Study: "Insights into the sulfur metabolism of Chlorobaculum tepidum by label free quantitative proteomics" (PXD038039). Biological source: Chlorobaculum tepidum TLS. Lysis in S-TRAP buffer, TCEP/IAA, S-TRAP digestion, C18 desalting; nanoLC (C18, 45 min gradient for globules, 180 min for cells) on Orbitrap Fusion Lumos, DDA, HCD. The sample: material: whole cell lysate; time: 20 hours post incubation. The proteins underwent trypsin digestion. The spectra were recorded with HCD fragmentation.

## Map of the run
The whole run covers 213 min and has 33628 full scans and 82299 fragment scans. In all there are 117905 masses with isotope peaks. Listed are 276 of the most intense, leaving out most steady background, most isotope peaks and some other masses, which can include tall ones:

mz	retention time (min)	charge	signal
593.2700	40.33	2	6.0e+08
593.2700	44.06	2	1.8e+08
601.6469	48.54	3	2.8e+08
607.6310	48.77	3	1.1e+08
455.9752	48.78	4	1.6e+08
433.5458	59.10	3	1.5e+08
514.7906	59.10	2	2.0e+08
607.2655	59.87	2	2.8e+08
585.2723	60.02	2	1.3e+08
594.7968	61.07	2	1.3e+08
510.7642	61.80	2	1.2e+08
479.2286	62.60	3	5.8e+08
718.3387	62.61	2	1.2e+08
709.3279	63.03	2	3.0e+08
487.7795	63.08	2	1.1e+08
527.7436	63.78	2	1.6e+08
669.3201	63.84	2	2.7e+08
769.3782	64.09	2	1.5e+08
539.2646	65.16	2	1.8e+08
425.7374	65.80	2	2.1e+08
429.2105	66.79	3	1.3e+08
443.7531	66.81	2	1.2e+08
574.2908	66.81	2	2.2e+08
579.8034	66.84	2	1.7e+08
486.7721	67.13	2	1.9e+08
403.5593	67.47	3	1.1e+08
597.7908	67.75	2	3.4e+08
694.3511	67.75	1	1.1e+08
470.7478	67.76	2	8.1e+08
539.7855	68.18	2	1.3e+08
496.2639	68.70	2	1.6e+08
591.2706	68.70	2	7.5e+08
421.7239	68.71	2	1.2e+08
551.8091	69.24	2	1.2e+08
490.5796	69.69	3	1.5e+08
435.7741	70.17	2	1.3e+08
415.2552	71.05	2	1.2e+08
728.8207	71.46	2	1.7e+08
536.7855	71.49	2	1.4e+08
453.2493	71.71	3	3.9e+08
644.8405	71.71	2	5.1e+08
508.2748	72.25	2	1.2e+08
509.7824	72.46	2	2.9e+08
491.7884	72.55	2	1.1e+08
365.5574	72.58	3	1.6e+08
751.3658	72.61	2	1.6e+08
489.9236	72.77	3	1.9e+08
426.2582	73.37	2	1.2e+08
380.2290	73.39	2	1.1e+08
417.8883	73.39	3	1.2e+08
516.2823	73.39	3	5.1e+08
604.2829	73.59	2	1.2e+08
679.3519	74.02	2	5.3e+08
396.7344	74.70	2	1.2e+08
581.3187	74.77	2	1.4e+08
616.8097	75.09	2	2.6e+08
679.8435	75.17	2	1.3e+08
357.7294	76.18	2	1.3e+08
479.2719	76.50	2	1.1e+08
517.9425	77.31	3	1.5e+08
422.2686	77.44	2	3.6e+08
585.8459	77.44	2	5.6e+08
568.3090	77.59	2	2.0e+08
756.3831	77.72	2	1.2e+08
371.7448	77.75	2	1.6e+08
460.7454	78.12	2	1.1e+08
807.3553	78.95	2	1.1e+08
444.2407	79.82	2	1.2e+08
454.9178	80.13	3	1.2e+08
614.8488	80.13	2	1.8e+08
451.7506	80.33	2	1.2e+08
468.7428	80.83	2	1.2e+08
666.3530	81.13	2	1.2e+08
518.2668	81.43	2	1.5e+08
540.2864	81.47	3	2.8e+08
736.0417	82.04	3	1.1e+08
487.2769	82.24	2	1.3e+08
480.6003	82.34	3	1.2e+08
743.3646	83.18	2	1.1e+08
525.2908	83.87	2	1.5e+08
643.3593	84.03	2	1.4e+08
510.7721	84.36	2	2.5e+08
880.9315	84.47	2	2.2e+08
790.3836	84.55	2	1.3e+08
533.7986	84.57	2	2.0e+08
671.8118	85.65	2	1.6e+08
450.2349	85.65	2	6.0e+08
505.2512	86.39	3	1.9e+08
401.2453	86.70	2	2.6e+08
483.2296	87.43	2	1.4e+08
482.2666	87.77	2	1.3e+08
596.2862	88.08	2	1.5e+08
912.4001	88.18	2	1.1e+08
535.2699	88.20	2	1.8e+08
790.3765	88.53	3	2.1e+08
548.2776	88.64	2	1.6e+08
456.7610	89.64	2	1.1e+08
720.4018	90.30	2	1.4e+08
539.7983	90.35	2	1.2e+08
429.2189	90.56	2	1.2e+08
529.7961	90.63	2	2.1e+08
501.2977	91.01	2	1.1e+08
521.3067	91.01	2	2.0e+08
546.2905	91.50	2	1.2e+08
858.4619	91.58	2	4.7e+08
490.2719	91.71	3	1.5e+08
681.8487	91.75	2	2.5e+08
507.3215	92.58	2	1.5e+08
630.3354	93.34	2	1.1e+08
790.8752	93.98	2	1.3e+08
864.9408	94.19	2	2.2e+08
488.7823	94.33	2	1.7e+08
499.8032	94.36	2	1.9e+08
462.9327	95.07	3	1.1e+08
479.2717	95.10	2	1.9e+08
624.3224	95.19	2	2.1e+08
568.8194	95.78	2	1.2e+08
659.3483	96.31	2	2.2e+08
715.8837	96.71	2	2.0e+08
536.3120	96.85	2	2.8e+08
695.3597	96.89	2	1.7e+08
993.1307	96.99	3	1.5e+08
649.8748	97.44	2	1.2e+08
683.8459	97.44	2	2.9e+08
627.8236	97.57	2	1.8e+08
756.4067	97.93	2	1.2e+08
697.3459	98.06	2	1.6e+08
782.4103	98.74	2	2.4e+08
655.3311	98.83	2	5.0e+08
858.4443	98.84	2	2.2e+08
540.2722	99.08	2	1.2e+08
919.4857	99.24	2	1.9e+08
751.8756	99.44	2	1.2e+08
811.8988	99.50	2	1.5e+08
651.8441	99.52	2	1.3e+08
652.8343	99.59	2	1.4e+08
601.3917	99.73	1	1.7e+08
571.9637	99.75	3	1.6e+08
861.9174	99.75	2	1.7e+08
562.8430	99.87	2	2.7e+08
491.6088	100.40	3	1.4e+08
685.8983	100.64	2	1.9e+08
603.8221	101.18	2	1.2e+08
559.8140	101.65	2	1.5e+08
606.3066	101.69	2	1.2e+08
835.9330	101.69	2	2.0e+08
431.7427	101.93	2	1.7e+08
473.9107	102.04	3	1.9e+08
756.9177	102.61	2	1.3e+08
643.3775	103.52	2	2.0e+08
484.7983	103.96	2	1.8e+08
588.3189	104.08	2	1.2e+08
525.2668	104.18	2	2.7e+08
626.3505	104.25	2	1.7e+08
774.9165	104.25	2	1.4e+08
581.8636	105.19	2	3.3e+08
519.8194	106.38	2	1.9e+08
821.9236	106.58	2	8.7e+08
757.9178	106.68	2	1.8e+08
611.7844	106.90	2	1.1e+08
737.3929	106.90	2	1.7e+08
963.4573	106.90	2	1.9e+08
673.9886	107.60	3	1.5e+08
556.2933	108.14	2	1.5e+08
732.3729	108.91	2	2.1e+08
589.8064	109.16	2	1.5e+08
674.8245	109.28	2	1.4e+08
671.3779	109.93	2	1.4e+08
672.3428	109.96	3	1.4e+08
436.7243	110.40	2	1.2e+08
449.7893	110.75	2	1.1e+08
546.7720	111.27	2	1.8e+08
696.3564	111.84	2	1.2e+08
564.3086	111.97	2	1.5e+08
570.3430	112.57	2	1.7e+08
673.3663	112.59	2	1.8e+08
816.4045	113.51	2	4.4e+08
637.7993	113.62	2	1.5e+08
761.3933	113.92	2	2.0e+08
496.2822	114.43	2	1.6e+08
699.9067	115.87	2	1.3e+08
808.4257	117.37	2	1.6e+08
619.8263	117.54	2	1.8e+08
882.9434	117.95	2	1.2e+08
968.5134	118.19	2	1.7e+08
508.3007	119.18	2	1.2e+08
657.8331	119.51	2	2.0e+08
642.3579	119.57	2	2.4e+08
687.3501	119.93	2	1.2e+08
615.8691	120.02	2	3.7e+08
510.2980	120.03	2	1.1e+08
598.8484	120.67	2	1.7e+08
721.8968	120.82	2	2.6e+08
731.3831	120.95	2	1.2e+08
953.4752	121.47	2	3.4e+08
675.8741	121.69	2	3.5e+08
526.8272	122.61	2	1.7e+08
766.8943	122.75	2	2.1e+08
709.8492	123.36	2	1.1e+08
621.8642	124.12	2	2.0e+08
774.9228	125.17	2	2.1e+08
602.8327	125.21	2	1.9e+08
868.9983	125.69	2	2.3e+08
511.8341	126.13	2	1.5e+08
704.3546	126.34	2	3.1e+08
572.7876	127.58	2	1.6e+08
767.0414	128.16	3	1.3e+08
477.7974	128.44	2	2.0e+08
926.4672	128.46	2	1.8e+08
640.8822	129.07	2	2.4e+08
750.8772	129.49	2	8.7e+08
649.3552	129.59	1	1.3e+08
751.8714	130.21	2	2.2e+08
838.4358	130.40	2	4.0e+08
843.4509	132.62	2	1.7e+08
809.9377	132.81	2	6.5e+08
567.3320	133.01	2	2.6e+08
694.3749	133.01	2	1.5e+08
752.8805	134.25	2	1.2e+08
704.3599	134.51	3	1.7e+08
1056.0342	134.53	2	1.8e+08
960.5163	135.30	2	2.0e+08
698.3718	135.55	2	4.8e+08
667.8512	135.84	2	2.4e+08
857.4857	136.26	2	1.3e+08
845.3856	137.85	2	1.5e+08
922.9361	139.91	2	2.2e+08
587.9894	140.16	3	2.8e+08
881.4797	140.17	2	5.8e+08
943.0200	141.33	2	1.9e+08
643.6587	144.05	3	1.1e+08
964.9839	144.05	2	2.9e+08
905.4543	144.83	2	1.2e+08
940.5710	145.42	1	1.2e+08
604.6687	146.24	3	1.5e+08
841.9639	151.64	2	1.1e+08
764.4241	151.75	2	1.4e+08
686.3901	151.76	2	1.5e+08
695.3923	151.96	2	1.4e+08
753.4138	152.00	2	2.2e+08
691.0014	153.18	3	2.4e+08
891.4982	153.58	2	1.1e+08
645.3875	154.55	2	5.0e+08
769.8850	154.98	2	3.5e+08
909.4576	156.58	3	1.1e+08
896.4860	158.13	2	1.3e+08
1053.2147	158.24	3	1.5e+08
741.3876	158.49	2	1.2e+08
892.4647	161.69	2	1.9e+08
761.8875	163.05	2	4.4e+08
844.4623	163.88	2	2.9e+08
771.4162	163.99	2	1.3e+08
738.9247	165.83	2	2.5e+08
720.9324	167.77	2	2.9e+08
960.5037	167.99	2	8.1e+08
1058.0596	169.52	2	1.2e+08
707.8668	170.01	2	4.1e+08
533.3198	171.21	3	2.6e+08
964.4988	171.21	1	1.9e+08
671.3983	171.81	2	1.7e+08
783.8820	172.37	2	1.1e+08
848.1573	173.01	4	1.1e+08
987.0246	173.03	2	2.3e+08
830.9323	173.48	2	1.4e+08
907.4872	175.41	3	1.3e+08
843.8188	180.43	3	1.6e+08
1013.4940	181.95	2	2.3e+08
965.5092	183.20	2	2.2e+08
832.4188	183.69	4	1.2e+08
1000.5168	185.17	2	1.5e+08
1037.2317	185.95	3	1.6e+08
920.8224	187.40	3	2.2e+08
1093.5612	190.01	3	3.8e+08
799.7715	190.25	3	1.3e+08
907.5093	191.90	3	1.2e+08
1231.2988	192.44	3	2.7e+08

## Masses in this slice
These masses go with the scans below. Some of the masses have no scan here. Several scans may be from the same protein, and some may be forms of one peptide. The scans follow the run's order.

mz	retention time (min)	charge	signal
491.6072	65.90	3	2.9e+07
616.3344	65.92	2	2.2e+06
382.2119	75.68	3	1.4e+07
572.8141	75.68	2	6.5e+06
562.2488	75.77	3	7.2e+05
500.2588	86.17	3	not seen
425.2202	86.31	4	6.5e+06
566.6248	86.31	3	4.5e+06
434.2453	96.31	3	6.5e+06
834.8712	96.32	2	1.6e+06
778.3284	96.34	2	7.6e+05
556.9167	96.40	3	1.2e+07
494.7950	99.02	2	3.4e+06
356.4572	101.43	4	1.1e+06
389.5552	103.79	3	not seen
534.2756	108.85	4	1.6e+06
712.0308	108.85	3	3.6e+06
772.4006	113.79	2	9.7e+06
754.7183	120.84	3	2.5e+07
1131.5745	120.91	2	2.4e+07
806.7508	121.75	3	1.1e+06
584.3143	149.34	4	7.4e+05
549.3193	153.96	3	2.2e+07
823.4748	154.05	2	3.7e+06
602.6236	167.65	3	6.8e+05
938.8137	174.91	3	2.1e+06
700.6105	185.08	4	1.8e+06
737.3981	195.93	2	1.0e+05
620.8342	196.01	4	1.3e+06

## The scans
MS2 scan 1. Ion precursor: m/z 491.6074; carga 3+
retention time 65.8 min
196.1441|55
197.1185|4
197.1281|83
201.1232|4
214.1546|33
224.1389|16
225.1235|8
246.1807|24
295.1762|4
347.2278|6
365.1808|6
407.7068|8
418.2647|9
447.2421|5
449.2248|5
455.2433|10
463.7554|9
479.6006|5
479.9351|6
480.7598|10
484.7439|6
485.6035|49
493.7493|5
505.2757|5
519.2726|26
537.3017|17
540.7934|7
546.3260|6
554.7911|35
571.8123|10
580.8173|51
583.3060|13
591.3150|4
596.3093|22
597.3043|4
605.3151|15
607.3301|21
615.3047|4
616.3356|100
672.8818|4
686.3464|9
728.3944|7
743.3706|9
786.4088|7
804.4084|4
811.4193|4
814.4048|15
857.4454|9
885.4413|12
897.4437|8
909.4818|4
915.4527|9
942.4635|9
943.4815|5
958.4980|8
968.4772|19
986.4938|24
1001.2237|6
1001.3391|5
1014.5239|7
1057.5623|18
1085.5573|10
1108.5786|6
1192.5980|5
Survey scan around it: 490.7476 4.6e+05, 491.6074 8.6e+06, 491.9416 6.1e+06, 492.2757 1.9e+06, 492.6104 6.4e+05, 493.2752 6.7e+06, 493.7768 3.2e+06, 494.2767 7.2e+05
Peak identities:
246.1807,y2
347.2278,y3
418.2647,y4
546.3260,y5
804.4084,y7
480.7598,y8²⁺
537.3017,y9²⁺
580.8173,y10²⁺
616.3356,y11²⁺
672.8818,y12²⁺
201.1232,y4-NH3²⁺
786.4088,y7-H2O
943.4815,y8-NH3
571.8123,y10-H2O²⁺
607.3301,y11-H2O²⁺
224.1389,b2-H2O
225.1235,b2-NH3
295.1762,b3-H2O
909.4818,b8-H2O
455.2433,b8-H2O²⁺
519.2726,b9-H2O²⁺
1108.5786,b10-H2O
554.7911,b10-H2O²⁺
605.3151,b11-H2O²⁺
214.1546,a2
485.6035,precursor-H2O³⁺
Suggested sequence: QIASLREEQATVK - 0.99
From: Probable chaperone protein ClpB 1 (clpB1, Q8KG79)

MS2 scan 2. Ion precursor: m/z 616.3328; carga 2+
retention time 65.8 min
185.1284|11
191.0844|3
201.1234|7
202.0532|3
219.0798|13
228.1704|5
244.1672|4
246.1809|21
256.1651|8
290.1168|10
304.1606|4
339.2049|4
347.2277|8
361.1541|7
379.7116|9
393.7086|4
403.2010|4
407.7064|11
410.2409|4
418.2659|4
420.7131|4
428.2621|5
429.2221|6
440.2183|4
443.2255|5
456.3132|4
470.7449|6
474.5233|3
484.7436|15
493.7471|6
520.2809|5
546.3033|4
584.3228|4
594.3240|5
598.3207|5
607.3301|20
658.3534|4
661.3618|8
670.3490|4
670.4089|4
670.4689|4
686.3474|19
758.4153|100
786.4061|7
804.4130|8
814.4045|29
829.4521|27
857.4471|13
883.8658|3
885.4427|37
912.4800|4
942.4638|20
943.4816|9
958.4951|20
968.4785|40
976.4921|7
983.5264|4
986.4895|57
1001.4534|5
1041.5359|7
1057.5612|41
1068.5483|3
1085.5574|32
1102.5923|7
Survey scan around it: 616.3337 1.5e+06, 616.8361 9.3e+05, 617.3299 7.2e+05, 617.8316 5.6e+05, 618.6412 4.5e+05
Against scan 1, the neutral mass is about 241.15 Da lighter. The two peak together, so the shorter may have broken off the longer in the ion source. Recurring here: that scan's y2, y3, y4 and y7.
Peak identities:
246.1809,y2
347.2277,y3
418.2659,y4
804.4130,y7
428.2621,b4
686.3474,b6
814.4045,b7
407.7064,b7²⁺
885.4427,b8
443.2255,b8²⁺
986.4895,b9
493.7471,b9²⁺
1085.5574,b10
228.1704,y2-H2O
786.4061,y7-H2O
943.4816,y8-NH3
968.4785,b9-H2O
484.7436,b9-H2O²⁺
244.1672,a3
658.3534,a6
857.4471,a8
958.4951,a9
1057.5612,a10
607.3301,precursor-H2O²⁺
201.1234,int(SL)
Suggested sequence: ASLREEQATVK - 0.99
From: Probable chaperone protein ClpB 1 (clpB1, Q8KG79)

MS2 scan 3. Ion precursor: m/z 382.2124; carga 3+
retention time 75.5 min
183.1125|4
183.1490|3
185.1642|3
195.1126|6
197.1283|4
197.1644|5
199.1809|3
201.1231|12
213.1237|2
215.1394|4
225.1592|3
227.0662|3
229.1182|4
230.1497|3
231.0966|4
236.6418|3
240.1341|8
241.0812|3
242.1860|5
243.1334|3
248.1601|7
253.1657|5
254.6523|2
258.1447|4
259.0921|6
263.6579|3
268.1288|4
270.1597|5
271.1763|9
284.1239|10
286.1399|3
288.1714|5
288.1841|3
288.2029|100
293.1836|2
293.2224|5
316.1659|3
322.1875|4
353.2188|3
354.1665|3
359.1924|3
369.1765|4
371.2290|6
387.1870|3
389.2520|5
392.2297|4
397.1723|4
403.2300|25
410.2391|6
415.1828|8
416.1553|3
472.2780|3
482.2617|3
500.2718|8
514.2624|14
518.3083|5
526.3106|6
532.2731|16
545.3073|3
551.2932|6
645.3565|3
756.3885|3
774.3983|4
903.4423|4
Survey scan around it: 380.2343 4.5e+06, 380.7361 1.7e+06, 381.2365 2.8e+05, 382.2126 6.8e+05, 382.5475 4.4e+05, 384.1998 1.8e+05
Peak identities:
288.2029,y2
403.2300,y3
532.2731,y4
645.3565,y5
774.3983,y6
903.4423,y7
242.1860,b2
371.2290,b3
500.2718,b4
271.1763,y2-NH3
514.2624,y4-H2O
756.3885,y6-H2O
225.1592,b2-NH3
353.2188,b3-H2O
482.2617,b4-H2O
472.2780,a4
201.1231,int(DL-CO)
215.1394,int(EL-CO)
229.1182,int(DL)
230.1497,int(KE-CO)
231.0966,int(EE-CO)
240.1341,int(KE-H2O)
241.0812,int(EE-H2O)
243.1334,int(EL)
258.1447,int(KE)
259.0921,int(EE)
369.1765,int(KEE-H2O)
387.1870,int(KEE)
Suggested sequence: LKEELEDLR - 0.99
From: Probable chaperone protein ClpB 1 (clpB1, Q8KG79)

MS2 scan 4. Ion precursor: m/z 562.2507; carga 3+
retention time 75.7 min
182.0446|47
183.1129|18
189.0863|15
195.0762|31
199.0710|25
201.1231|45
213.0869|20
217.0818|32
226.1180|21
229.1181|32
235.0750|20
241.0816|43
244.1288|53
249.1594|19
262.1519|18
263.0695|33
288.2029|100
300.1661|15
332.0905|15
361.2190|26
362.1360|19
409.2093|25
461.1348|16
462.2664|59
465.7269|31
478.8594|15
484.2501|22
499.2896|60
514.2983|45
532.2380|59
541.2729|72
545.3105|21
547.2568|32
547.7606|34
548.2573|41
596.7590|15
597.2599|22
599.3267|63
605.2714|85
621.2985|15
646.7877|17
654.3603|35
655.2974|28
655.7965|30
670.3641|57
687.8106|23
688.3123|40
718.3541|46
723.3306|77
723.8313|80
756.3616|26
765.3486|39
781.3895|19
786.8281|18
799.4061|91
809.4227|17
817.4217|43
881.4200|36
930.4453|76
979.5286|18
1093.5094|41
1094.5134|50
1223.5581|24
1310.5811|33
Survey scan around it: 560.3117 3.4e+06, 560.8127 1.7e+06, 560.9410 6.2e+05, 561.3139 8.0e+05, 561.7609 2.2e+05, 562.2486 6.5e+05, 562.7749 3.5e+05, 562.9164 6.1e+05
Peak identities:
262.1519,y2
361.2190,y3
462.2664,y4
599.3267,y5
300.1661,y5²⁺
670.3641,y6
799.4061,y7
930.4453,y8
465.7269,y8²⁺
1093.5094,y9
547.2568,y9²⁺
655.2974,y11²⁺
229.1181,b2
781.3895,y7-H2O
646.7877,y11-NH3²⁺
201.1231,a2
547.7606,y9²⁺ isotope
548.2573,y9²⁺ 2nd isotope
655.7965,y11²⁺ isotope
1094.5134,y9 isotope
Suggested sequence: IDM[+15.9949]SEYMEAHTVSR - 0.99
From: Probable chaperone protein ClpB 1 (clpB1, Q8KG79)

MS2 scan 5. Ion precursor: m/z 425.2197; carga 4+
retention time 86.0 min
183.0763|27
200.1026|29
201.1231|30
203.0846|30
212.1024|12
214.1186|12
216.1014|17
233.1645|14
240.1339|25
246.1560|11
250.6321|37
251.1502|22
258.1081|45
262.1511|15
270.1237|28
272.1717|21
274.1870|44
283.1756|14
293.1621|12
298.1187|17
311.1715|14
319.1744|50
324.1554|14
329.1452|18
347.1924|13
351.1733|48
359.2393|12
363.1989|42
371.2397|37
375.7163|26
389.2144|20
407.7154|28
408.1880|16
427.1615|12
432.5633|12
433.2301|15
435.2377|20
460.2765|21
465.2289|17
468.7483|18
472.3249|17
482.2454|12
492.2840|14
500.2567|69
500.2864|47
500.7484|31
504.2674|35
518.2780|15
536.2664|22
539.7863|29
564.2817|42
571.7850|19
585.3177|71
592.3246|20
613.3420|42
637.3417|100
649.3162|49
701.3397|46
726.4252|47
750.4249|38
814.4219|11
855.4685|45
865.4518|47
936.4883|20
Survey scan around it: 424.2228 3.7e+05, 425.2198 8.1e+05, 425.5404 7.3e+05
Peak identities:
262.1511,y2
363.1989,y3
500.2567,y4
250.6321,y4²⁺
613.3420,y5
726.4252,y6
855.4685,y7
492.2840,y8²⁺
592.3246,y10²⁺
200.1026,b2
482.2454,y4-H2O
183.0763,b2-NH3
Suggested sequence: AQWEAEKELIHTSR - 0.99
From: Probable chaperone protein ClpB 1 (clpB1, Q8KG79)
Apparently also in the isolation window: MAAADLHELM[+15.9949]R (3+, m/z 425.20): b2 203.0846, y3 435.2377, y4 564.2817, y5 701.3397, y6 814.4219

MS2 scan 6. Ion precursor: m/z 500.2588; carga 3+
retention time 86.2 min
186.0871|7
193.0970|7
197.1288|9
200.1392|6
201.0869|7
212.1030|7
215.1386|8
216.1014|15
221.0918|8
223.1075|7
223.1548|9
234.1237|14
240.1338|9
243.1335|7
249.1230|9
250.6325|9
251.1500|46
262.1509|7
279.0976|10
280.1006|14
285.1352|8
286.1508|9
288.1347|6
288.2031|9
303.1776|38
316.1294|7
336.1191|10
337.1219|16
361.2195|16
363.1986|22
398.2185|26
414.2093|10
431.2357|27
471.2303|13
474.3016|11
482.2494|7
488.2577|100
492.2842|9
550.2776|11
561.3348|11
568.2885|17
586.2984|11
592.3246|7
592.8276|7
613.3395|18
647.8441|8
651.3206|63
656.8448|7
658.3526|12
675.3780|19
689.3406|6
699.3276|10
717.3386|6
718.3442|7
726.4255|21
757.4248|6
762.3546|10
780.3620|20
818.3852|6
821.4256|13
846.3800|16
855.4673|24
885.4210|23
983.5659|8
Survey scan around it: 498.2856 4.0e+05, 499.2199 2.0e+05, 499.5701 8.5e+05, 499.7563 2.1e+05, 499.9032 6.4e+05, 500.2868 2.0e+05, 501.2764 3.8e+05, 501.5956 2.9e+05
Compared with scan 5, this peptide measures about 199.10 Da lighter. The peaks in common include that scan's y2, y3, y4²⁺, y5, y6, y7, y8²⁺ and y10²⁺.
Peak identities:
262.1509,y2
363.1986,y3
250.6325,y4²⁺
613.3395,y5
726.4255,y6
855.4673,y7
983.5659,y8
492.2842,y8²⁺
592.3246,y10²⁺
656.8448,y11²⁺
316.1294,b2
482.2494,y4-H2O
647.8441,y11-H2O²⁺
288.1347,a2
592.8276,y10²⁺ isotope
Suggested sequence: WEAEKELIHTSR - 0.99
From: Probable chaperone protein ClpB 1 (clpB1, Q8KG79)

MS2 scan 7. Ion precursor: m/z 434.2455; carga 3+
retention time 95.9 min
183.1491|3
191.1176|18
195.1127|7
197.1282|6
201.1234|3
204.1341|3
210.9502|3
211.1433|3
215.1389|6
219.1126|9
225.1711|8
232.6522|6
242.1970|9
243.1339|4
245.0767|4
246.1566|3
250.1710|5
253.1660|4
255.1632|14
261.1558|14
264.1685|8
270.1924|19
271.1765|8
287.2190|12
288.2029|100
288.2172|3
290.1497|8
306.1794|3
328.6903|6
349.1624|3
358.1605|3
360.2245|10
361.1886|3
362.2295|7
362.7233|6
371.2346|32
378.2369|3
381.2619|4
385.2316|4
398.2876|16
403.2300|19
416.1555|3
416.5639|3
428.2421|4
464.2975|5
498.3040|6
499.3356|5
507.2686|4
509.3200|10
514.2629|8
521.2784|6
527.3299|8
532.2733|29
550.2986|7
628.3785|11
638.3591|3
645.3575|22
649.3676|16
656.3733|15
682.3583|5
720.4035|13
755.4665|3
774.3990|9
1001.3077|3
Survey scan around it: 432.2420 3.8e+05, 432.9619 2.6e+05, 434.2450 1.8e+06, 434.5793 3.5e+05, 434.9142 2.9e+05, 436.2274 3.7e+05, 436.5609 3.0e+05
Compared with scan 3, this peptide measures about 156.10 Da heavier. Recurring here: scan 3's y2, y3, y4, y5 and y6. Shifted by that mass: scan 3's b2 to 398.2876 (b3 here), b3 to 527.3299 (b4 here), b4 to 656.3733 (b5 here).
Peak identities:
288.2029,y2
403.2300,y3
532.2733,y4
645.3575,y5
774.3990,y6
270.1924,b2
398.2876,b3
527.3299,b4
264.1685,b4²⁺
656.3733,b5
328.6903,b5²⁺
385.2316,b6²⁺
507.2686,b8²⁺
271.1765,y2-NH3
514.2629,y4-H2O
253.1660,b2-NH3
381.2619,b3-NH3
509.3200,b4-H2O
255.1632,b4-H2O²⁺
638.3591,b5-H2O
242.1970,a2
499.3356,a4
628.3785,a5
428.2421,precursor-H2O³⁺
215.1389,int(EL-CO)
243.1339,int(EL)
245.0767,int(ED)
358.1605,int(LED)
Suggested sequence: RLKEELEDLR - 0.99
From: Probable chaperone protein ClpB 1 (clpB1, Q8KG79)

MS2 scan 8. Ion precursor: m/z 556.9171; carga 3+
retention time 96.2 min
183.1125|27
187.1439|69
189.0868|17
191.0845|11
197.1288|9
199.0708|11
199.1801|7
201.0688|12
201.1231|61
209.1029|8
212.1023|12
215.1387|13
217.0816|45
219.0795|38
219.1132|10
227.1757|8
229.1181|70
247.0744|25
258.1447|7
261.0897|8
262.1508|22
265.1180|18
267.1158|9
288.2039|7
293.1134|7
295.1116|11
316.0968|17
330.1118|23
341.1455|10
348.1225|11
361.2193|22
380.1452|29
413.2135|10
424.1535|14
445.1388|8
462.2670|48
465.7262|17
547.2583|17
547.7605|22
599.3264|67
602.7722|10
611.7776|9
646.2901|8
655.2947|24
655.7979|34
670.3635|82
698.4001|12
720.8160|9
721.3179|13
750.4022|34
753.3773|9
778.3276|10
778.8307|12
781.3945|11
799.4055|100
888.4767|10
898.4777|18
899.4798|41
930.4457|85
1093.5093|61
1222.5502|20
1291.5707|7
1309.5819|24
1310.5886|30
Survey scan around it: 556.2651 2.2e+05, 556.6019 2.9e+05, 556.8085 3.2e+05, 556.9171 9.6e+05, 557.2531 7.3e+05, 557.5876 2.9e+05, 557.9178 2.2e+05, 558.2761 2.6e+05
Compared with scan 4, this peptide measures about 16.00 Da lighter. Recurring here: that scan's y5, y6, y7, y8, y8²⁺, y9, y9²⁺ and y11²⁺.
Peak identities:
262.1508,y2
361.2193,y3
462.2670,y4
599.3264,y5
670.3635,y6
799.4055,y7
930.4457,y8
465.7262,y8²⁺
1093.5093,y9
547.2583,y9²⁺
1222.5502,y10
611.7776,y10²⁺
1309.5819,y11
655.2947,y11²⁺
720.8160,y12²⁺
778.3276,y13²⁺
229.1181,b2
781.3945,y7-H2O
602.7722,y10-H2O²⁺
1291.5707,y11-H2O
646.2901,y11-H2O²⁺
201.1231,a2
189.0868,int(SE-CO)
191.0845,int(MS-CO)
199.0708,int(SE-H2O)
201.0688,int(MS-H2O)
209.1029,int(AH)
217.0816,int(SE)
219.0795,int(MS)
247.0744,int(DM)
261.0897,int(ME)
265.1180,int(EY-CO)
267.1158,int(YM-CO)
293.1134,int(EY)
295.1116,int(YM)
330.1118,int(MSE-H2O)
348.1225,int(MSE)
380.1452,int(SEY)
424.1535,int(EYM)
547.7605,y9²⁺ isotope
655.7979,y11²⁺ isotope
721.3179,y12²⁺ isotope
778.8307,y13²⁺ isotope
1310.5886,y11 isotope
Suggested sequence: IDMSEYMEAHTVSR - 0.99
From: Probable chaperone protein ClpB 1 (clpB1, Q8KG79)

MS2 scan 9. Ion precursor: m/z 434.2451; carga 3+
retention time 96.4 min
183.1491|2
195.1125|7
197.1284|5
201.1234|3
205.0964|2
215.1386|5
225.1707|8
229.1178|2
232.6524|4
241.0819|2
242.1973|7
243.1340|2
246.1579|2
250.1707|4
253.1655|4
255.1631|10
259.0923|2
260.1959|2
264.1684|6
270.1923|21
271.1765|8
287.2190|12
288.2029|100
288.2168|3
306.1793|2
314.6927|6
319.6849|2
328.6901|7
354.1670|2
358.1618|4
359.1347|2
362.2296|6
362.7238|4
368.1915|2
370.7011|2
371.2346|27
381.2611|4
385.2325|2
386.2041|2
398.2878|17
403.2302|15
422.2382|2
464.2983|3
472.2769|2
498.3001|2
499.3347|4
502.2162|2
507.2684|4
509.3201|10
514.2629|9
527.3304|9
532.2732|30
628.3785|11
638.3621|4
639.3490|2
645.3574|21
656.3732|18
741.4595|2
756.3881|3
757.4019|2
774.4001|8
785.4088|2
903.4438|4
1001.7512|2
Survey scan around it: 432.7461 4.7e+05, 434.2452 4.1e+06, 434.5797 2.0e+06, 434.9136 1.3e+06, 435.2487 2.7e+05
The same precursor as scan 7. Shared peaks include that scan's b5²⁺, b6²⁺, b8²⁺, y2, y3, y4, y5 and y6.
Peak identities:
288.2029,y2
403.2302,y3
532.2732,y4
645.3574,y5
774.4001,y6
903.4438,y7
270.1923,b2
398.2878,b3
527.3304,b4
264.1684,b4²⁺
656.3732,b5
328.6901,b5²⁺
385.2325,b6²⁺
507.2684,b8²⁺
271.1765,y2-NH3
386.2041,y3-NH3
514.2629,y4-H2O
756.3881,y6-H2O
253.1655,b2-NH3
381.2611,b3-NH3
509.3201,b4-H2O
255.1631,b4-H2O²⁺
638.3621,b5-H2O
639.3490,b5-NH3
319.6849,b5-H2O²⁺
242.1973,a2
499.3347,a4
628.3785,a5
201.1234,int(DL-CO)
215.1386,int(EL-CO)
229.1178,int(DL)
241.0819,int(EE-H2O)
243.1340,int(EL)
259.0923,int(EE)
358.1618,int(LED)
Suggested sequence: RLKEELEDLR - 0.99
From: Probable chaperone protein ClpB 1 (clpB1, Q8KG79)

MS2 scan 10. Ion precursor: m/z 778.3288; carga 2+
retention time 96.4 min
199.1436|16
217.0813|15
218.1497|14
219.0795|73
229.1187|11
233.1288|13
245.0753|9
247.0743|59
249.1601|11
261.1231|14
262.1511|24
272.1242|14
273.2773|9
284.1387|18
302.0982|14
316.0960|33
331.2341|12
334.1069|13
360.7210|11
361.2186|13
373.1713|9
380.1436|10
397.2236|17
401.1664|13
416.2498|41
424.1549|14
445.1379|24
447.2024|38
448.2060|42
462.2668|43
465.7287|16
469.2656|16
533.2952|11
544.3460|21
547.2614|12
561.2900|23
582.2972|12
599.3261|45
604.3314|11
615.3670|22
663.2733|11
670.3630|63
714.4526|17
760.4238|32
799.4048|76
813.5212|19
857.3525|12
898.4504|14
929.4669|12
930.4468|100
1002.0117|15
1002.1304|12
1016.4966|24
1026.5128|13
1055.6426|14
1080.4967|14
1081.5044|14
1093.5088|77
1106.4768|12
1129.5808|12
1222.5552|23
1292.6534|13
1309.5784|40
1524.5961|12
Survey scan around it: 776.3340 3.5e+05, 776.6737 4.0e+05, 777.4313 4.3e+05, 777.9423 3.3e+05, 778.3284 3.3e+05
Relative to scan 8, this peptide measures about 113.09 Da lighter. Shared peaks include scan 8's y6, y7, y8, y8²⁺, y9, y9²⁺, y10 and y11.
Peak identities:
262.1511,y2
361.2186,y3
462.2668,y4
599.3261,y5
670.3630,y6
799.4048,y7
930.4468,y8
465.7287,y8²⁺
1093.5088,y9
547.2614,y9²⁺
1222.5552,y10
1309.5784,y11
247.0743,b2
334.1069,b3
582.2972,y5-NH3
316.0960,b3-H2O
445.1379,b4-H2O
219.0795,a2
217.0813,int(SE)
380.1436,int(SEY)
424.1549,int(EYM)
Suggested sequence: DMSEYMEAHTVSR - 0.99
From: Probable chaperone protein ClpB 1 (clpB1, Q8KG79)

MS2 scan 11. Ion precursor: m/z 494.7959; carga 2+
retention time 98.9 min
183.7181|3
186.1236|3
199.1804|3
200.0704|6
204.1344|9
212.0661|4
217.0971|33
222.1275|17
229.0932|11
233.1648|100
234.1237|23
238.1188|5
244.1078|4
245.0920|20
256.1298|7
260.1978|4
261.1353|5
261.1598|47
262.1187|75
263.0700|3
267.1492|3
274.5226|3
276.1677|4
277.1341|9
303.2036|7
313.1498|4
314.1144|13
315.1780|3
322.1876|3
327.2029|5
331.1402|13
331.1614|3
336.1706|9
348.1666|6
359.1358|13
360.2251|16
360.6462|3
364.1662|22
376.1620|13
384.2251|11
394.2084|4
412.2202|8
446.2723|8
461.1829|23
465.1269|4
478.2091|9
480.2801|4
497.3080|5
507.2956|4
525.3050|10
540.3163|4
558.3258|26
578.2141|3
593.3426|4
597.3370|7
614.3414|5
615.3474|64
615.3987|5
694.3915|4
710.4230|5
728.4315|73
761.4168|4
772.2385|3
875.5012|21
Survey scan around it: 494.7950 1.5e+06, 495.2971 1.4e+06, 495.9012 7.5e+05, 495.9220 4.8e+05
Peak identities:
204.1344,y2
303.2036,y3
360.2251,y4
558.3258,y6
615.3474,y7
728.4315,y8
875.5012,y9
261.1598,b2
186.1236,y2-H2O
540.3163,y6-H2O
597.3370,y7-H2O
710.4230,y8-H2O
233.1648,a2
238.1188,int(GPT-H2O)
256.1298,int(GPT)
313.1498,int(GPTG)
412.2202,int(PTGVG)
Suggested sequence: IFLGPTGVGK - 0.99
From: Probable chaperone protein ClpB 1 (clpB1, Q8KG79)

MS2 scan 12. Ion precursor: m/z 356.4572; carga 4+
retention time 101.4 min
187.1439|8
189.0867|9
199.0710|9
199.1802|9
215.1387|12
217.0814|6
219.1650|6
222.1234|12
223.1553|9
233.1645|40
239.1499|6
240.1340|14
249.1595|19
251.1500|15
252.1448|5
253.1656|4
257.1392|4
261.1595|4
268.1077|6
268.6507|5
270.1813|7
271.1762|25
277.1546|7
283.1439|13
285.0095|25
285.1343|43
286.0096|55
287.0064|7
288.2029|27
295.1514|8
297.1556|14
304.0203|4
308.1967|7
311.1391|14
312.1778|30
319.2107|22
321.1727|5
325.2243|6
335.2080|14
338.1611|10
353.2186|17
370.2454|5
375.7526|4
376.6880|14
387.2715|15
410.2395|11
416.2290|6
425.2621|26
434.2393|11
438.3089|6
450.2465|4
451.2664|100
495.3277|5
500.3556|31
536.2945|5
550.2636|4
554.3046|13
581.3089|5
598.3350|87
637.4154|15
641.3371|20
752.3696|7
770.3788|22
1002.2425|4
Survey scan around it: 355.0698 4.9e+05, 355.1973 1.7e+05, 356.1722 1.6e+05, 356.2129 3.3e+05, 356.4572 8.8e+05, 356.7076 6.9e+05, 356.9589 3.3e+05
Peak identities:
312.1778,y2
425.2621,y3
554.3046,y4
641.3371,y5
321.1727,y5²⁺
770.3788,y6
370.2454,b3
295.1514,y2-NH3
536.2945,y4-H2O
268.6507,y4-H2O²⁺
752.3696,y6-H2O
376.6880,y6-H2O²⁺
239.1499,b2-H2O
240.1340,b2-NH3
353.2186,b3-NH3
233.1645,b4-H2O²⁺
Suggested sequence: QKLLGIESELHR - 0.99
From: Probable chaperone protein ClpB 1 (clpB1, Q8KG79)

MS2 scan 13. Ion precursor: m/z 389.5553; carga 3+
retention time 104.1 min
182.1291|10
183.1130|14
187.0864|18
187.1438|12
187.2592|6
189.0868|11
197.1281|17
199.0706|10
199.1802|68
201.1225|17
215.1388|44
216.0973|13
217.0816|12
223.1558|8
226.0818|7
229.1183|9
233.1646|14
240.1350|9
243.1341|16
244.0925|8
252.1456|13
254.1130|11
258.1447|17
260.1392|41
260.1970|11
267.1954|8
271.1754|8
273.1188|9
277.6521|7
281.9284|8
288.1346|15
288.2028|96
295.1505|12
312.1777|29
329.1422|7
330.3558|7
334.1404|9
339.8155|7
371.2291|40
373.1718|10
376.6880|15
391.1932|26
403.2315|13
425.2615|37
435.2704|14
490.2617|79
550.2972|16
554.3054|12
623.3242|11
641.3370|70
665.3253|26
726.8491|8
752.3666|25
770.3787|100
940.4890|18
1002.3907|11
Compared with scan 12, this peptide measures about 256.16 Da lighter. Shared peaks include that scan's y2, y3, y4, y5 and y6.
Peak identities:
312.1777,y2
425.2615,y3
554.3054,y4
277.6521,y4²⁺
641.3370,y5
770.3787,y6
940.4890,y8
295.1505,y2-NH3
623.3242,y5-H2O
752.3666,y6-H2O
376.6880,y6-H2O²⁺
199.1802,a2
Suggested sequence: LLGIESELHR - 0.99
From: Probable chaperone protein ClpB 1 (clpB1, Q8KG79)

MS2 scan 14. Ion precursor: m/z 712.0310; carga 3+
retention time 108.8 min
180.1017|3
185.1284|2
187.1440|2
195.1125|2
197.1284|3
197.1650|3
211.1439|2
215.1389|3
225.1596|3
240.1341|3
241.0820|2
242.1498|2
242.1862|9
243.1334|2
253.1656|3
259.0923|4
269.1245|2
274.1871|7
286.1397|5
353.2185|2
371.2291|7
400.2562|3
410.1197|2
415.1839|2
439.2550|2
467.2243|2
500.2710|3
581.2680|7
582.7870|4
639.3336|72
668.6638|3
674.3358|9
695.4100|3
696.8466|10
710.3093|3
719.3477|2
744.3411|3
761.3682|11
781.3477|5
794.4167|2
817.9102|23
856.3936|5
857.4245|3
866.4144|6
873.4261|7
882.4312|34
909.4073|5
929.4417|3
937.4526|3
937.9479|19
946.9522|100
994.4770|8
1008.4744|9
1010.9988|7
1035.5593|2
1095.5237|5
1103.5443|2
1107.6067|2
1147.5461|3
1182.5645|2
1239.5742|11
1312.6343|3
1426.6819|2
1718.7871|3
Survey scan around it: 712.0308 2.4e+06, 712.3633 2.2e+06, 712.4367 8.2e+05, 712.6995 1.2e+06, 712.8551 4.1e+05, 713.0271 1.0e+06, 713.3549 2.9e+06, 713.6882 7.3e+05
Relative to scan 3, the neutral mass is about 989.46 Da heavier. Recurring here: scan 3's b2, b3 and b4.
Peak identities:
467.2243,y3
581.2680,y4
710.3093,y5
781.3477,y6
909.4073,y7
1008.4744,y8
582.7870,y9²⁺
639.3336,y10²⁺
696.8466,y11²⁺
761.3682,y12²⁺
817.9102,y13²⁺
882.4312,y14²⁺
946.9522,y15²⁺
1010.9988,y16²⁺
674.3358,y16³⁺
242.1862,b2
371.2291,b3
500.2710,b4
857.4245,b7
1147.5461,y9-NH3
873.4261,y14-H2O²⁺
937.9479,y15-H2O²⁺
225.1596,b2-NH3
353.2185,b3-H2O
215.1389,int(EL-CO)
241.0820,int(EE-H2O)
243.1334,int(EL)
259.0923,int(EE)
Suggested sequence: LKEELEDLRVQAENYER - 0.99
From: Probable chaperone protein ClpB 1 (clpB1, Q8KG79)

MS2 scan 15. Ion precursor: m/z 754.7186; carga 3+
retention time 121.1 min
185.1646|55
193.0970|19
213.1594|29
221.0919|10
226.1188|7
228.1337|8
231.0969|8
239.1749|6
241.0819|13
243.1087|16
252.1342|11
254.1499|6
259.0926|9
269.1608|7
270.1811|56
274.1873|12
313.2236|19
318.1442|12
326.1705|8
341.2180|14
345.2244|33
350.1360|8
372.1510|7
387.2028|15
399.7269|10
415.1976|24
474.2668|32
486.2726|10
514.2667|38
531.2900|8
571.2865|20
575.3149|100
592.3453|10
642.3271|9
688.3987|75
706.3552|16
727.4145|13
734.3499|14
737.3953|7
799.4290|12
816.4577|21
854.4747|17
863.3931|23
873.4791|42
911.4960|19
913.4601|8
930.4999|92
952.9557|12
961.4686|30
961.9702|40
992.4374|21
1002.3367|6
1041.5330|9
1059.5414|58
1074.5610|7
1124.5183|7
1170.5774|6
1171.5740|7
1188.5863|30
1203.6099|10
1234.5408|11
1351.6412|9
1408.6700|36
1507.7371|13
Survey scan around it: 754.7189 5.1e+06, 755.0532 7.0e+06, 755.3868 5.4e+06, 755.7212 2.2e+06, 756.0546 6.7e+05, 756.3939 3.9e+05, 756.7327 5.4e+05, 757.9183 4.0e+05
Peak identities:
274.1873,y2
345.2244,y3
474.2668,y4
575.3149,y5
688.3987,y6
816.4577,y7
873.4791,y8
930.4999,y9
1059.5414,y10
1188.5863,y11
1351.6412,y12
1408.6700,y13
1507.7371,y14
961.4686,y18²⁺
213.1594,b2
270.1811,b3
341.2180,b4
592.3453,b7
854.4747,b9
911.4960,b10
1074.5610,b11
1203.6099,b12
799.4290,y7-NH3
399.7269,y7-H2O²⁺
1041.5330,y10-H2O
1170.5774,y11-H2O
952.9557,y18-NH3²⁺
737.3953,b8-H2O
185.1646,a2
313.2236,a4
193.0970,int(GY-CO)
221.0919,int(GY)
226.1188,int(GAP)
228.1337,int(VGA)
231.0969,int(TE)
241.0819,int(EE-H2O)
243.1087,int(GGQ)
252.1342,int(PPG)
259.0926,int(EE)
318.1442,int(PGY)
350.1360,int(GYE)
372.1510,int(EGGQ)
415.1976,int(PPGY)
514.2667,int(PPGYV)
571.2865,int(PPGYVG)
961.9702,y18²⁺ isotope
1171.5740,y11-H2O isotope
Suggested sequence: LVGAPPGYVGYEEGGQLTEAVR - 0.99
From: Probable chaperone protein ClpB 1 (clpB1, Q8KG79)

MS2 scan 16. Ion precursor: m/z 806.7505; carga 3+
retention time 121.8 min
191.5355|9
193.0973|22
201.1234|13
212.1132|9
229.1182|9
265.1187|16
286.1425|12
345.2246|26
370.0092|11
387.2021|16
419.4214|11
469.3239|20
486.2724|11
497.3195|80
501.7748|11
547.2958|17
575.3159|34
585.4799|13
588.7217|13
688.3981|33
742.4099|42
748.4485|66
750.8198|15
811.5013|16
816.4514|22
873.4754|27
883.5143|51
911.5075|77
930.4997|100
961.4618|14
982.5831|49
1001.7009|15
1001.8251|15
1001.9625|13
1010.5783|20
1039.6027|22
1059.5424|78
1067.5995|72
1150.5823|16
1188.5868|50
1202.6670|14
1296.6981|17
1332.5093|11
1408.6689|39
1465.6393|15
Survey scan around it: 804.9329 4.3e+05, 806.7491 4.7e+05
Relative to scan 15, the neutral mass is about 156.10 Da heavier. The peaks in common include that scan's y6, y7, y8, y9, y10, y11, y13 and y18²⁺. Moved by the same mass: scan 15's b4 to 497.3195 (b5 here), b7 to 748.4485 (b8 here), b9 to 1010.5783 (b10 here), b10 to 1067.5995 (b11 here).
Peak identities:
345.2246,y3
575.3159,y5
688.3981,y6
816.4514,y7
873.4754,y8
930.4997,y9
1059.5424,y10
1188.5868,y11
1408.6689,y13
961.4618,y18²⁺
497.3195,b5
748.4485,b8
911.5075,b9
1010.5783,b10
1067.5995,b11
469.3239,a5
883.5143,a9
982.5831,a10
1039.6027,a11
Suggested sequence: RLVGAPPGYVGYEEGGQLTEAVR - 0.99
From: Probable chaperone protein ClpB 1 (clpB1, Q8KG79)

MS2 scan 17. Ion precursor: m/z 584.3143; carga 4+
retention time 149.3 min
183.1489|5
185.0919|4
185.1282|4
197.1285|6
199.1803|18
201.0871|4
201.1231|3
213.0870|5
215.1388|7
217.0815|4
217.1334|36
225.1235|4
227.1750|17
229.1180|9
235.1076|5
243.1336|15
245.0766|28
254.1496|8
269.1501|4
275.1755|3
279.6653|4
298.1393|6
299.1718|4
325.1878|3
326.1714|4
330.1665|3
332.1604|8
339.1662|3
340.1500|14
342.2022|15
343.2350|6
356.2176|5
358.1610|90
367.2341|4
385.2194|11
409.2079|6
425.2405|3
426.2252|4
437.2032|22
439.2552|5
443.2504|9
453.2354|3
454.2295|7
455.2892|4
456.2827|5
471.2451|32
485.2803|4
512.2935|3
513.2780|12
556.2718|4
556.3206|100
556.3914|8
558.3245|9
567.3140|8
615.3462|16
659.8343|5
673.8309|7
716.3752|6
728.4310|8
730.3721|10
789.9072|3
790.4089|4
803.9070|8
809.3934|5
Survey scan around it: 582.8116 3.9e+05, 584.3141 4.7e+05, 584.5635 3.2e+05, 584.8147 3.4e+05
Against scan 11, the neutral mass is about 1345.65 Da heavier. Recurring here: scan 11's y6, y7 and y8.
Peak identities:
558.3245,y6
279.6653,y6²⁺
615.3462,y7
728.4310,y8
673.8309,b13²⁺
730.3721,b14²⁺
803.9070,b15²⁺
299.1718,y7-H2O²⁺
Suggested sequence: AGMGDEKRPIGSFIFLGPTGVGK - 0.60
From: Probable chaperone protein ClpB 1 (clpB1, Q8KG79), if the peptide is right

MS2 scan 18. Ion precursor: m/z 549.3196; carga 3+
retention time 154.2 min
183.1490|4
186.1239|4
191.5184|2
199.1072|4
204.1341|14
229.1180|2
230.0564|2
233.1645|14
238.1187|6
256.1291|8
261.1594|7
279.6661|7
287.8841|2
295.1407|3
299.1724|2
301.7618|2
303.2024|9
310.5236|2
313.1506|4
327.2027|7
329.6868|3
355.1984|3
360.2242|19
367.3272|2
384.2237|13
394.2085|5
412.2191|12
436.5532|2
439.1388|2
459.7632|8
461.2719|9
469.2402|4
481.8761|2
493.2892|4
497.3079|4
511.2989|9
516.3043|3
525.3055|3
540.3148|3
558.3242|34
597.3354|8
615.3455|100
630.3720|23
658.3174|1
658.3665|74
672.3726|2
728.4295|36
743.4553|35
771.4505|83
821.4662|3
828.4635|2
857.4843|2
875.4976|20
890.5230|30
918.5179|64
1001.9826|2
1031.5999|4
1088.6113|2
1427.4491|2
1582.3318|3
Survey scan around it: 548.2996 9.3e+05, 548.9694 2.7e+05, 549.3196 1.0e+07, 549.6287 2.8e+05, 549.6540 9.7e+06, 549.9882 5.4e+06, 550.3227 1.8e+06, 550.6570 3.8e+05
Against scan 11, this peptide measures about 657.36 Da heavier. Shared peaks include that scan's y2, y3, y4, y6, y7, y8 and y9. Moved by the same mass: scan 11's b2 to 918.5179 (b8 here).
Peak identities:
204.1341,y2
303.2024,y3
360.2242,y4
461.2719,y5
558.3242,y6
279.6661,y6²⁺
615.3455,y7
728.4295,y8
875.4976,y9
511.2989,b5
658.3665,b6
329.6868,b6²⁺
771.4505,b7
918.5179,b8
459.7632,b8²⁺
1031.5999,b9
516.3043,b9²⁺
672.3726,b13²⁺
186.1239,y2-H2O
540.3148,y6-H2O
597.3354,y7-H2O
299.1724,y7-H2O²⁺
857.4843,y9-H2O
493.2892,b5-H2O
630.3720,a6
743.4553,a7
890.5230,a8
199.1072,int(PT)
233.1645,int(FI-CO)
238.1187,int(GPT-H2O)
256.1291,int(GPT)
261.1594,int(FI)
313.1506,int(GPTG)
355.1984,int(PIGS)
412.2191,int(PTGVG)
Suggested sequence: RPIGSFIFLGPTGVGK - 0.99
From: Probable chaperone protein ClpB 1 (clpB1, Q8KG79)

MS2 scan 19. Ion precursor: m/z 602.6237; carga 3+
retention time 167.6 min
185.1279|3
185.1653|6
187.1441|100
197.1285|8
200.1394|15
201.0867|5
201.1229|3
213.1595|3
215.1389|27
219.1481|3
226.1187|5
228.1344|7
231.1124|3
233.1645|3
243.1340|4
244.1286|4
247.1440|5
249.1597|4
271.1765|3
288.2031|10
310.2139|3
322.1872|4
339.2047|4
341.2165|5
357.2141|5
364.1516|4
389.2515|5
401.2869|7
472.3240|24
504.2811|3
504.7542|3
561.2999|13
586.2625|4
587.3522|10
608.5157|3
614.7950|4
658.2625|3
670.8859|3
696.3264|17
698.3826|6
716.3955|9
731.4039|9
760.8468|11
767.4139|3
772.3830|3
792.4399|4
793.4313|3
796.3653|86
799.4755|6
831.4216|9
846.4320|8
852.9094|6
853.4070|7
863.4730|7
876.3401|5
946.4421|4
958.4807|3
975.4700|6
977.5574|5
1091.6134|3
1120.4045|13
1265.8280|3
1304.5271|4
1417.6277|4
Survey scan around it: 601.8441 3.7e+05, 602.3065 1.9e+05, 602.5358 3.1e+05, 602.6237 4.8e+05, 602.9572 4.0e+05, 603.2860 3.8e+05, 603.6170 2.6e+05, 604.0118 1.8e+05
Peak identities:
288.2031,y2
401.2869,y3
472.3240,y4
587.3522,y5
716.3955,y6
831.4216,y7
614.7950,y10²⁺
696.3264,y11²⁺
760.8468,y12²⁺
796.3653,y13²⁺
852.9094,y14²⁺
215.1389,b2
271.1765,y2-NH3
698.3826,y6-H2O
197.1285,b2-H2O
187.1441,a2
185.1279,int(LA)
201.0867,int(AE)
364.1516,int(AEY)
853.4070,y14²⁺ isotope
Suggested sequence: TLAEYLFDDEDALIR, carrying a sodium ion in place of a proton (+21.982 Da) at an undetermined site - 0.90
From: Probable chaperone protein ClpB 1 (clpB1, Q8KG79)

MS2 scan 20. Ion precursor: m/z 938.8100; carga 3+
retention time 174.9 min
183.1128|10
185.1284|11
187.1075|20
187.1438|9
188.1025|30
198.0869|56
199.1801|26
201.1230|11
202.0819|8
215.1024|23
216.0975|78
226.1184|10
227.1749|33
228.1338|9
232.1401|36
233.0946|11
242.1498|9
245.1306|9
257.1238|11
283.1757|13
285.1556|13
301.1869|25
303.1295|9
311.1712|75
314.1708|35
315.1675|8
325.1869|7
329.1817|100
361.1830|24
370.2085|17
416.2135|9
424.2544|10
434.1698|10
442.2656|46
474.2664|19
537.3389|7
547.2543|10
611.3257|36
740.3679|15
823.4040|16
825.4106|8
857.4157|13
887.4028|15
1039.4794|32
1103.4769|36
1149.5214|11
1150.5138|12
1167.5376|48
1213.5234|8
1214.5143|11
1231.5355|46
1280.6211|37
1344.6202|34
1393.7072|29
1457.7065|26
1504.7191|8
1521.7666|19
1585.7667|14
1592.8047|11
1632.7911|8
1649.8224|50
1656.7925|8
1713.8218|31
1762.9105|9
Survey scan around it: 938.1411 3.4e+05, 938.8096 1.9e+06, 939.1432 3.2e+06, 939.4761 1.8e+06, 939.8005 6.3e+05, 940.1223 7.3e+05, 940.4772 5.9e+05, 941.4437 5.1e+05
Peak identities:
232.1401,y2
361.1830,y3
474.2664,y4
611.3257,y5
740.3679,y6
887.4028,y7
1103.4769,y9
1231.5355,y10
1344.6202,y11
1457.7065,y12
1585.7667,y13
1656.7925,y14
1713.8218,y15
857.4157,y15²⁺
216.0975,b2
329.1817,b3
442.2656,b4
823.4040,y7-CH4SO
1039.4794,y9-CH4SO
1167.5376,y10-CH4SO
1213.5234,y10-H2O
1214.5143,y10-NH3
1280.6211,y11-CH4SO
1393.7072,y12-CH4SO
1521.7666,y13-CH4SO
1592.8047,y14-CH4SO
1649.8224,y15-CH4SO
825.4106,y15-CH4SO²⁺
1762.9105,y16-CH4SO
198.0869,b2-H2O
311.1712,b3-H2O
424.2544,b4-H2O
537.3389,b5-H2O
188.1025,a2
301.1869,a3
199.1801,int(II-CO)
202.0819,int(SN)
227.1749,int(II)
228.1338,int(NI)
233.0946,int(MT)
242.1498,int(QL)
245.1306,int(IM)
257.1238,int(GAQ)
285.1556,int(NIG)
303.1295,int(TSN)
315.1675,int(SNI)
370.2085,int(IGAQ)
416.2135,int(TSNI)
434.1698,int(MTSN)
Suggested sequence: NTIIIMTSNIGAQLIQSEM[+15.9949]EHLEGR - 0.99
From: Probable chaperone protein ClpB 1 (clpB1, Q8KG79)

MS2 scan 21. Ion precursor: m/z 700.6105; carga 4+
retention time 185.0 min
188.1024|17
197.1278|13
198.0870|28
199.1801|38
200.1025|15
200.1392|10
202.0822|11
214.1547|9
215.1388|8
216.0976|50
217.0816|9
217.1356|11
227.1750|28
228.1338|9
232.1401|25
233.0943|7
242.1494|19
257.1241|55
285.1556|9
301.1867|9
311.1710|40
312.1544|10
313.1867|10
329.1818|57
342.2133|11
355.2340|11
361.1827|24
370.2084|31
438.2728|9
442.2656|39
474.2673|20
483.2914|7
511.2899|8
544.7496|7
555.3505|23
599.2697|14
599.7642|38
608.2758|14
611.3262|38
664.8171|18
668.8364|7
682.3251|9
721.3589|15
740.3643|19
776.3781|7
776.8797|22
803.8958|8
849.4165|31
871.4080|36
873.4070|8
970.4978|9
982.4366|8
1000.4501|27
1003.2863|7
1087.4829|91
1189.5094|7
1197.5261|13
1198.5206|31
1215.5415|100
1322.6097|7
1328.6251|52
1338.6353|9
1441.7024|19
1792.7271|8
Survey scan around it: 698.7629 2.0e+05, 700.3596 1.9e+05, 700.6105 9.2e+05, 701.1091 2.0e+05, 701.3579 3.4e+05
Peak identities:
232.1401,y2
361.1827,y3
474.2673,y4
611.3262,y5
740.3643,y6
871.4080,y7
1000.4501,y8
1087.4829,y9
1215.5415,y10
608.2758,y10²⁺
1328.6251,y11
664.8171,y11²⁺
1441.7024,y12
721.3589,y12²⁺
849.4165,y15²⁺
216.0976,b2
329.1818,b3
442.2656,b4
555.3505,b5
982.4366,y8-H2O
1197.5261,y10-H2O
1198.5206,y10-NH3
599.2697,y10-H2O²⁺
599.7642,y10-NH3²⁺
776.3781,y13-H2O²⁺
776.8797,y13-NH3²⁺
198.0870,b2-H2O
311.1710,b3-H2O
312.1544,b3-NH3
970.4978,b9-H2O
188.1024,a2
301.1867,a3
197.1278,int(TI-H2O)
199.1801,int(II-CO)
200.1025,int(AQ)
200.1392,int(NI-CO)
202.0822,int(SN)
214.1547,int(QL-CO)
215.1388,int(TI)
217.0816,int(SE)
227.1750,int(II)
228.1338,int(NI)
233.0943,int(MT)
242.1494,int(QL)
257.1241,int(GAQ)
285.1556,int(NIG)
313.1867,int(AQL)
355.2340,int(QLI)
370.2084,int(IGAQ)
483.2914,int(QLIQ)
Suggested sequence: NTIIIMTSNIGAQLIQSEMEHLEGR via the M+1 peak - 0.99
From: Probable chaperone protein ClpB 1 (clpB1, Q8KG79)

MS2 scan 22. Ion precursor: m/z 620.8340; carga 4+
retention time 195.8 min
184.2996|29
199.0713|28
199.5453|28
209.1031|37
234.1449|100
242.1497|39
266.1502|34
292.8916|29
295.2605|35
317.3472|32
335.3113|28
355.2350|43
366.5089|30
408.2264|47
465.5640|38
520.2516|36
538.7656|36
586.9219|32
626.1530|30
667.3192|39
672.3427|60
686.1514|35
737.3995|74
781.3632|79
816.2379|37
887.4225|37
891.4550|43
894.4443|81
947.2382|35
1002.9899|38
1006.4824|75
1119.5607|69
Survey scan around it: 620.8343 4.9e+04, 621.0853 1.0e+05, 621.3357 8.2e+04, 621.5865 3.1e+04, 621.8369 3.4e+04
Peak identities:
234.1449,y2
891.4550,y8
1006.4824,y9
1119.5607,y10
737.3995,y13²⁺
209.1031,b2
520.2516,b5
667.3192,b6
781.3632,b7
894.4443,b8
672.3427,y12-NH3²⁺
242.1497,int(LQ)
355.2350,int(LLQ)
Suggested sequence: AHPDVFNILLQILDDGRLTDSK - 0.90
From: Probable chaperone protein ClpB 1 (clpB1, Q8KG79)

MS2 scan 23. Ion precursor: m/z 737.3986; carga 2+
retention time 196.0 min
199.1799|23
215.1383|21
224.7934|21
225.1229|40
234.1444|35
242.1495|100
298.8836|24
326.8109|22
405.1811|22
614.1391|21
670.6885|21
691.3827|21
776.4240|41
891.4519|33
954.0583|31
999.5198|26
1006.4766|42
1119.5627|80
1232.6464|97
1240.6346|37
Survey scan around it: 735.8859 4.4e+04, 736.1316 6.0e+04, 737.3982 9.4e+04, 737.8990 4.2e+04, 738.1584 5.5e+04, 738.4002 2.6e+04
Relative to scan 22, this peptide measures about 1006.52 Da lighter. Shared peaks include scan 22's y2, y8, y9 and y10.
Peak identities:
234.1444,y2
776.4240,y7
891.4519,y8
1006.4766,y9
1119.5627,y10
1232.6464,y11
242.1495,b2
225.1229,b2-NH3
215.1383,int(LT)
Suggested sequence: LQILDDGRLTDSK - 0.99
From: Probable chaperone protein ClpB 1 (clpB1, Q8KG79)

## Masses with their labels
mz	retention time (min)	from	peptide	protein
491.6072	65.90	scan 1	QIASLREEQATVK	clpB1
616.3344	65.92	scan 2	ASLREEQATVK	clpB1
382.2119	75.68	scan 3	LKEELEDLR	clpB1
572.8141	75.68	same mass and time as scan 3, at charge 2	LKEELEDLR	clpB1
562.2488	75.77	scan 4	IDM[+15.9949]SEYMEAHTVSR	clpB1
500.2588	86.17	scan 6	WEAEKELIHTSR	clpB1
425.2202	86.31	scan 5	AQWEAEKELIHTSR	clpB1
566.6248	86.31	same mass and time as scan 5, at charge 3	AQWEAEKELIHTSR	clpB1
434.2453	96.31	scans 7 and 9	RLKEELEDLR	clpB1
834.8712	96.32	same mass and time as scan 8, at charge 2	IDMSEYMEAHTVSR	clpB1
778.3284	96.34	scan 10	DMSEYMEAHTVSR	clpB1
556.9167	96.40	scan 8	IDMSEYMEAHTVSR	clpB1
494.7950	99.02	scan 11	IFLGPTGVGK	clpB1
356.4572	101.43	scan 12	QKLLGIESELHR	clpB1
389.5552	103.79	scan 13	LLGIESELHR	clpB1
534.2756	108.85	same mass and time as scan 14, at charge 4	LKEELEDLRVQAENYER	clpB1
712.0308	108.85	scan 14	LKEELEDLRVQAENYER	clpB1
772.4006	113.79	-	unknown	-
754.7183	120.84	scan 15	LVGAPPGYVGYEEGGQLTEAVR	clpB1
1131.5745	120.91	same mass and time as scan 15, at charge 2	LVGAPPGYVGYEEGGQLTEAVR	clpB1
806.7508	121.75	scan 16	RLVGAPPGYVGYEEGGQLTEAVR	clpB1
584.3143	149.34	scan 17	AGMGDEKRPIGSFIFLGPTGVGK (uncertain)	clpB1, if the peptide is right
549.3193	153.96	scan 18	RPIGSFIFLGPTGVGK	clpB1
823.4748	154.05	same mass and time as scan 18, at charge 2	RPIGSFIFLGPTGVGK	clpB1
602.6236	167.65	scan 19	TLAEYLFDDEDALIR with a sodium ion in place of a proton (+21.982 Da); the site is not settled	clpB1
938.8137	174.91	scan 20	NTIIIMTSNIGAQLIQSEM[+15.9949]EHLEGR	clpB1
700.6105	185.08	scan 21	NTIIIMTSNIGAQLIQSEMEHLEGR via the M+1 peak	clpB1
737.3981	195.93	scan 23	LQILDDGRLTDSK	clpB1
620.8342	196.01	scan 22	AHPDVFNILLQILDDGRLTDSK	clpB1

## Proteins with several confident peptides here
- Scans 1, 2, 3, 4, 5, 6, 7, 8, 9, 10, 11, 12, 13, 14, 15, 16, 18, 19, 20, 21, 22 and 23: 19 peptides of Probable chaperone protein ClpB 1 (clpB1, Q8KG79). These scans cover residues 16-60, 130-141, 169-184, 190-240, 255-276 and 284-308 of its 438 residues. Scan 17 may belong here too.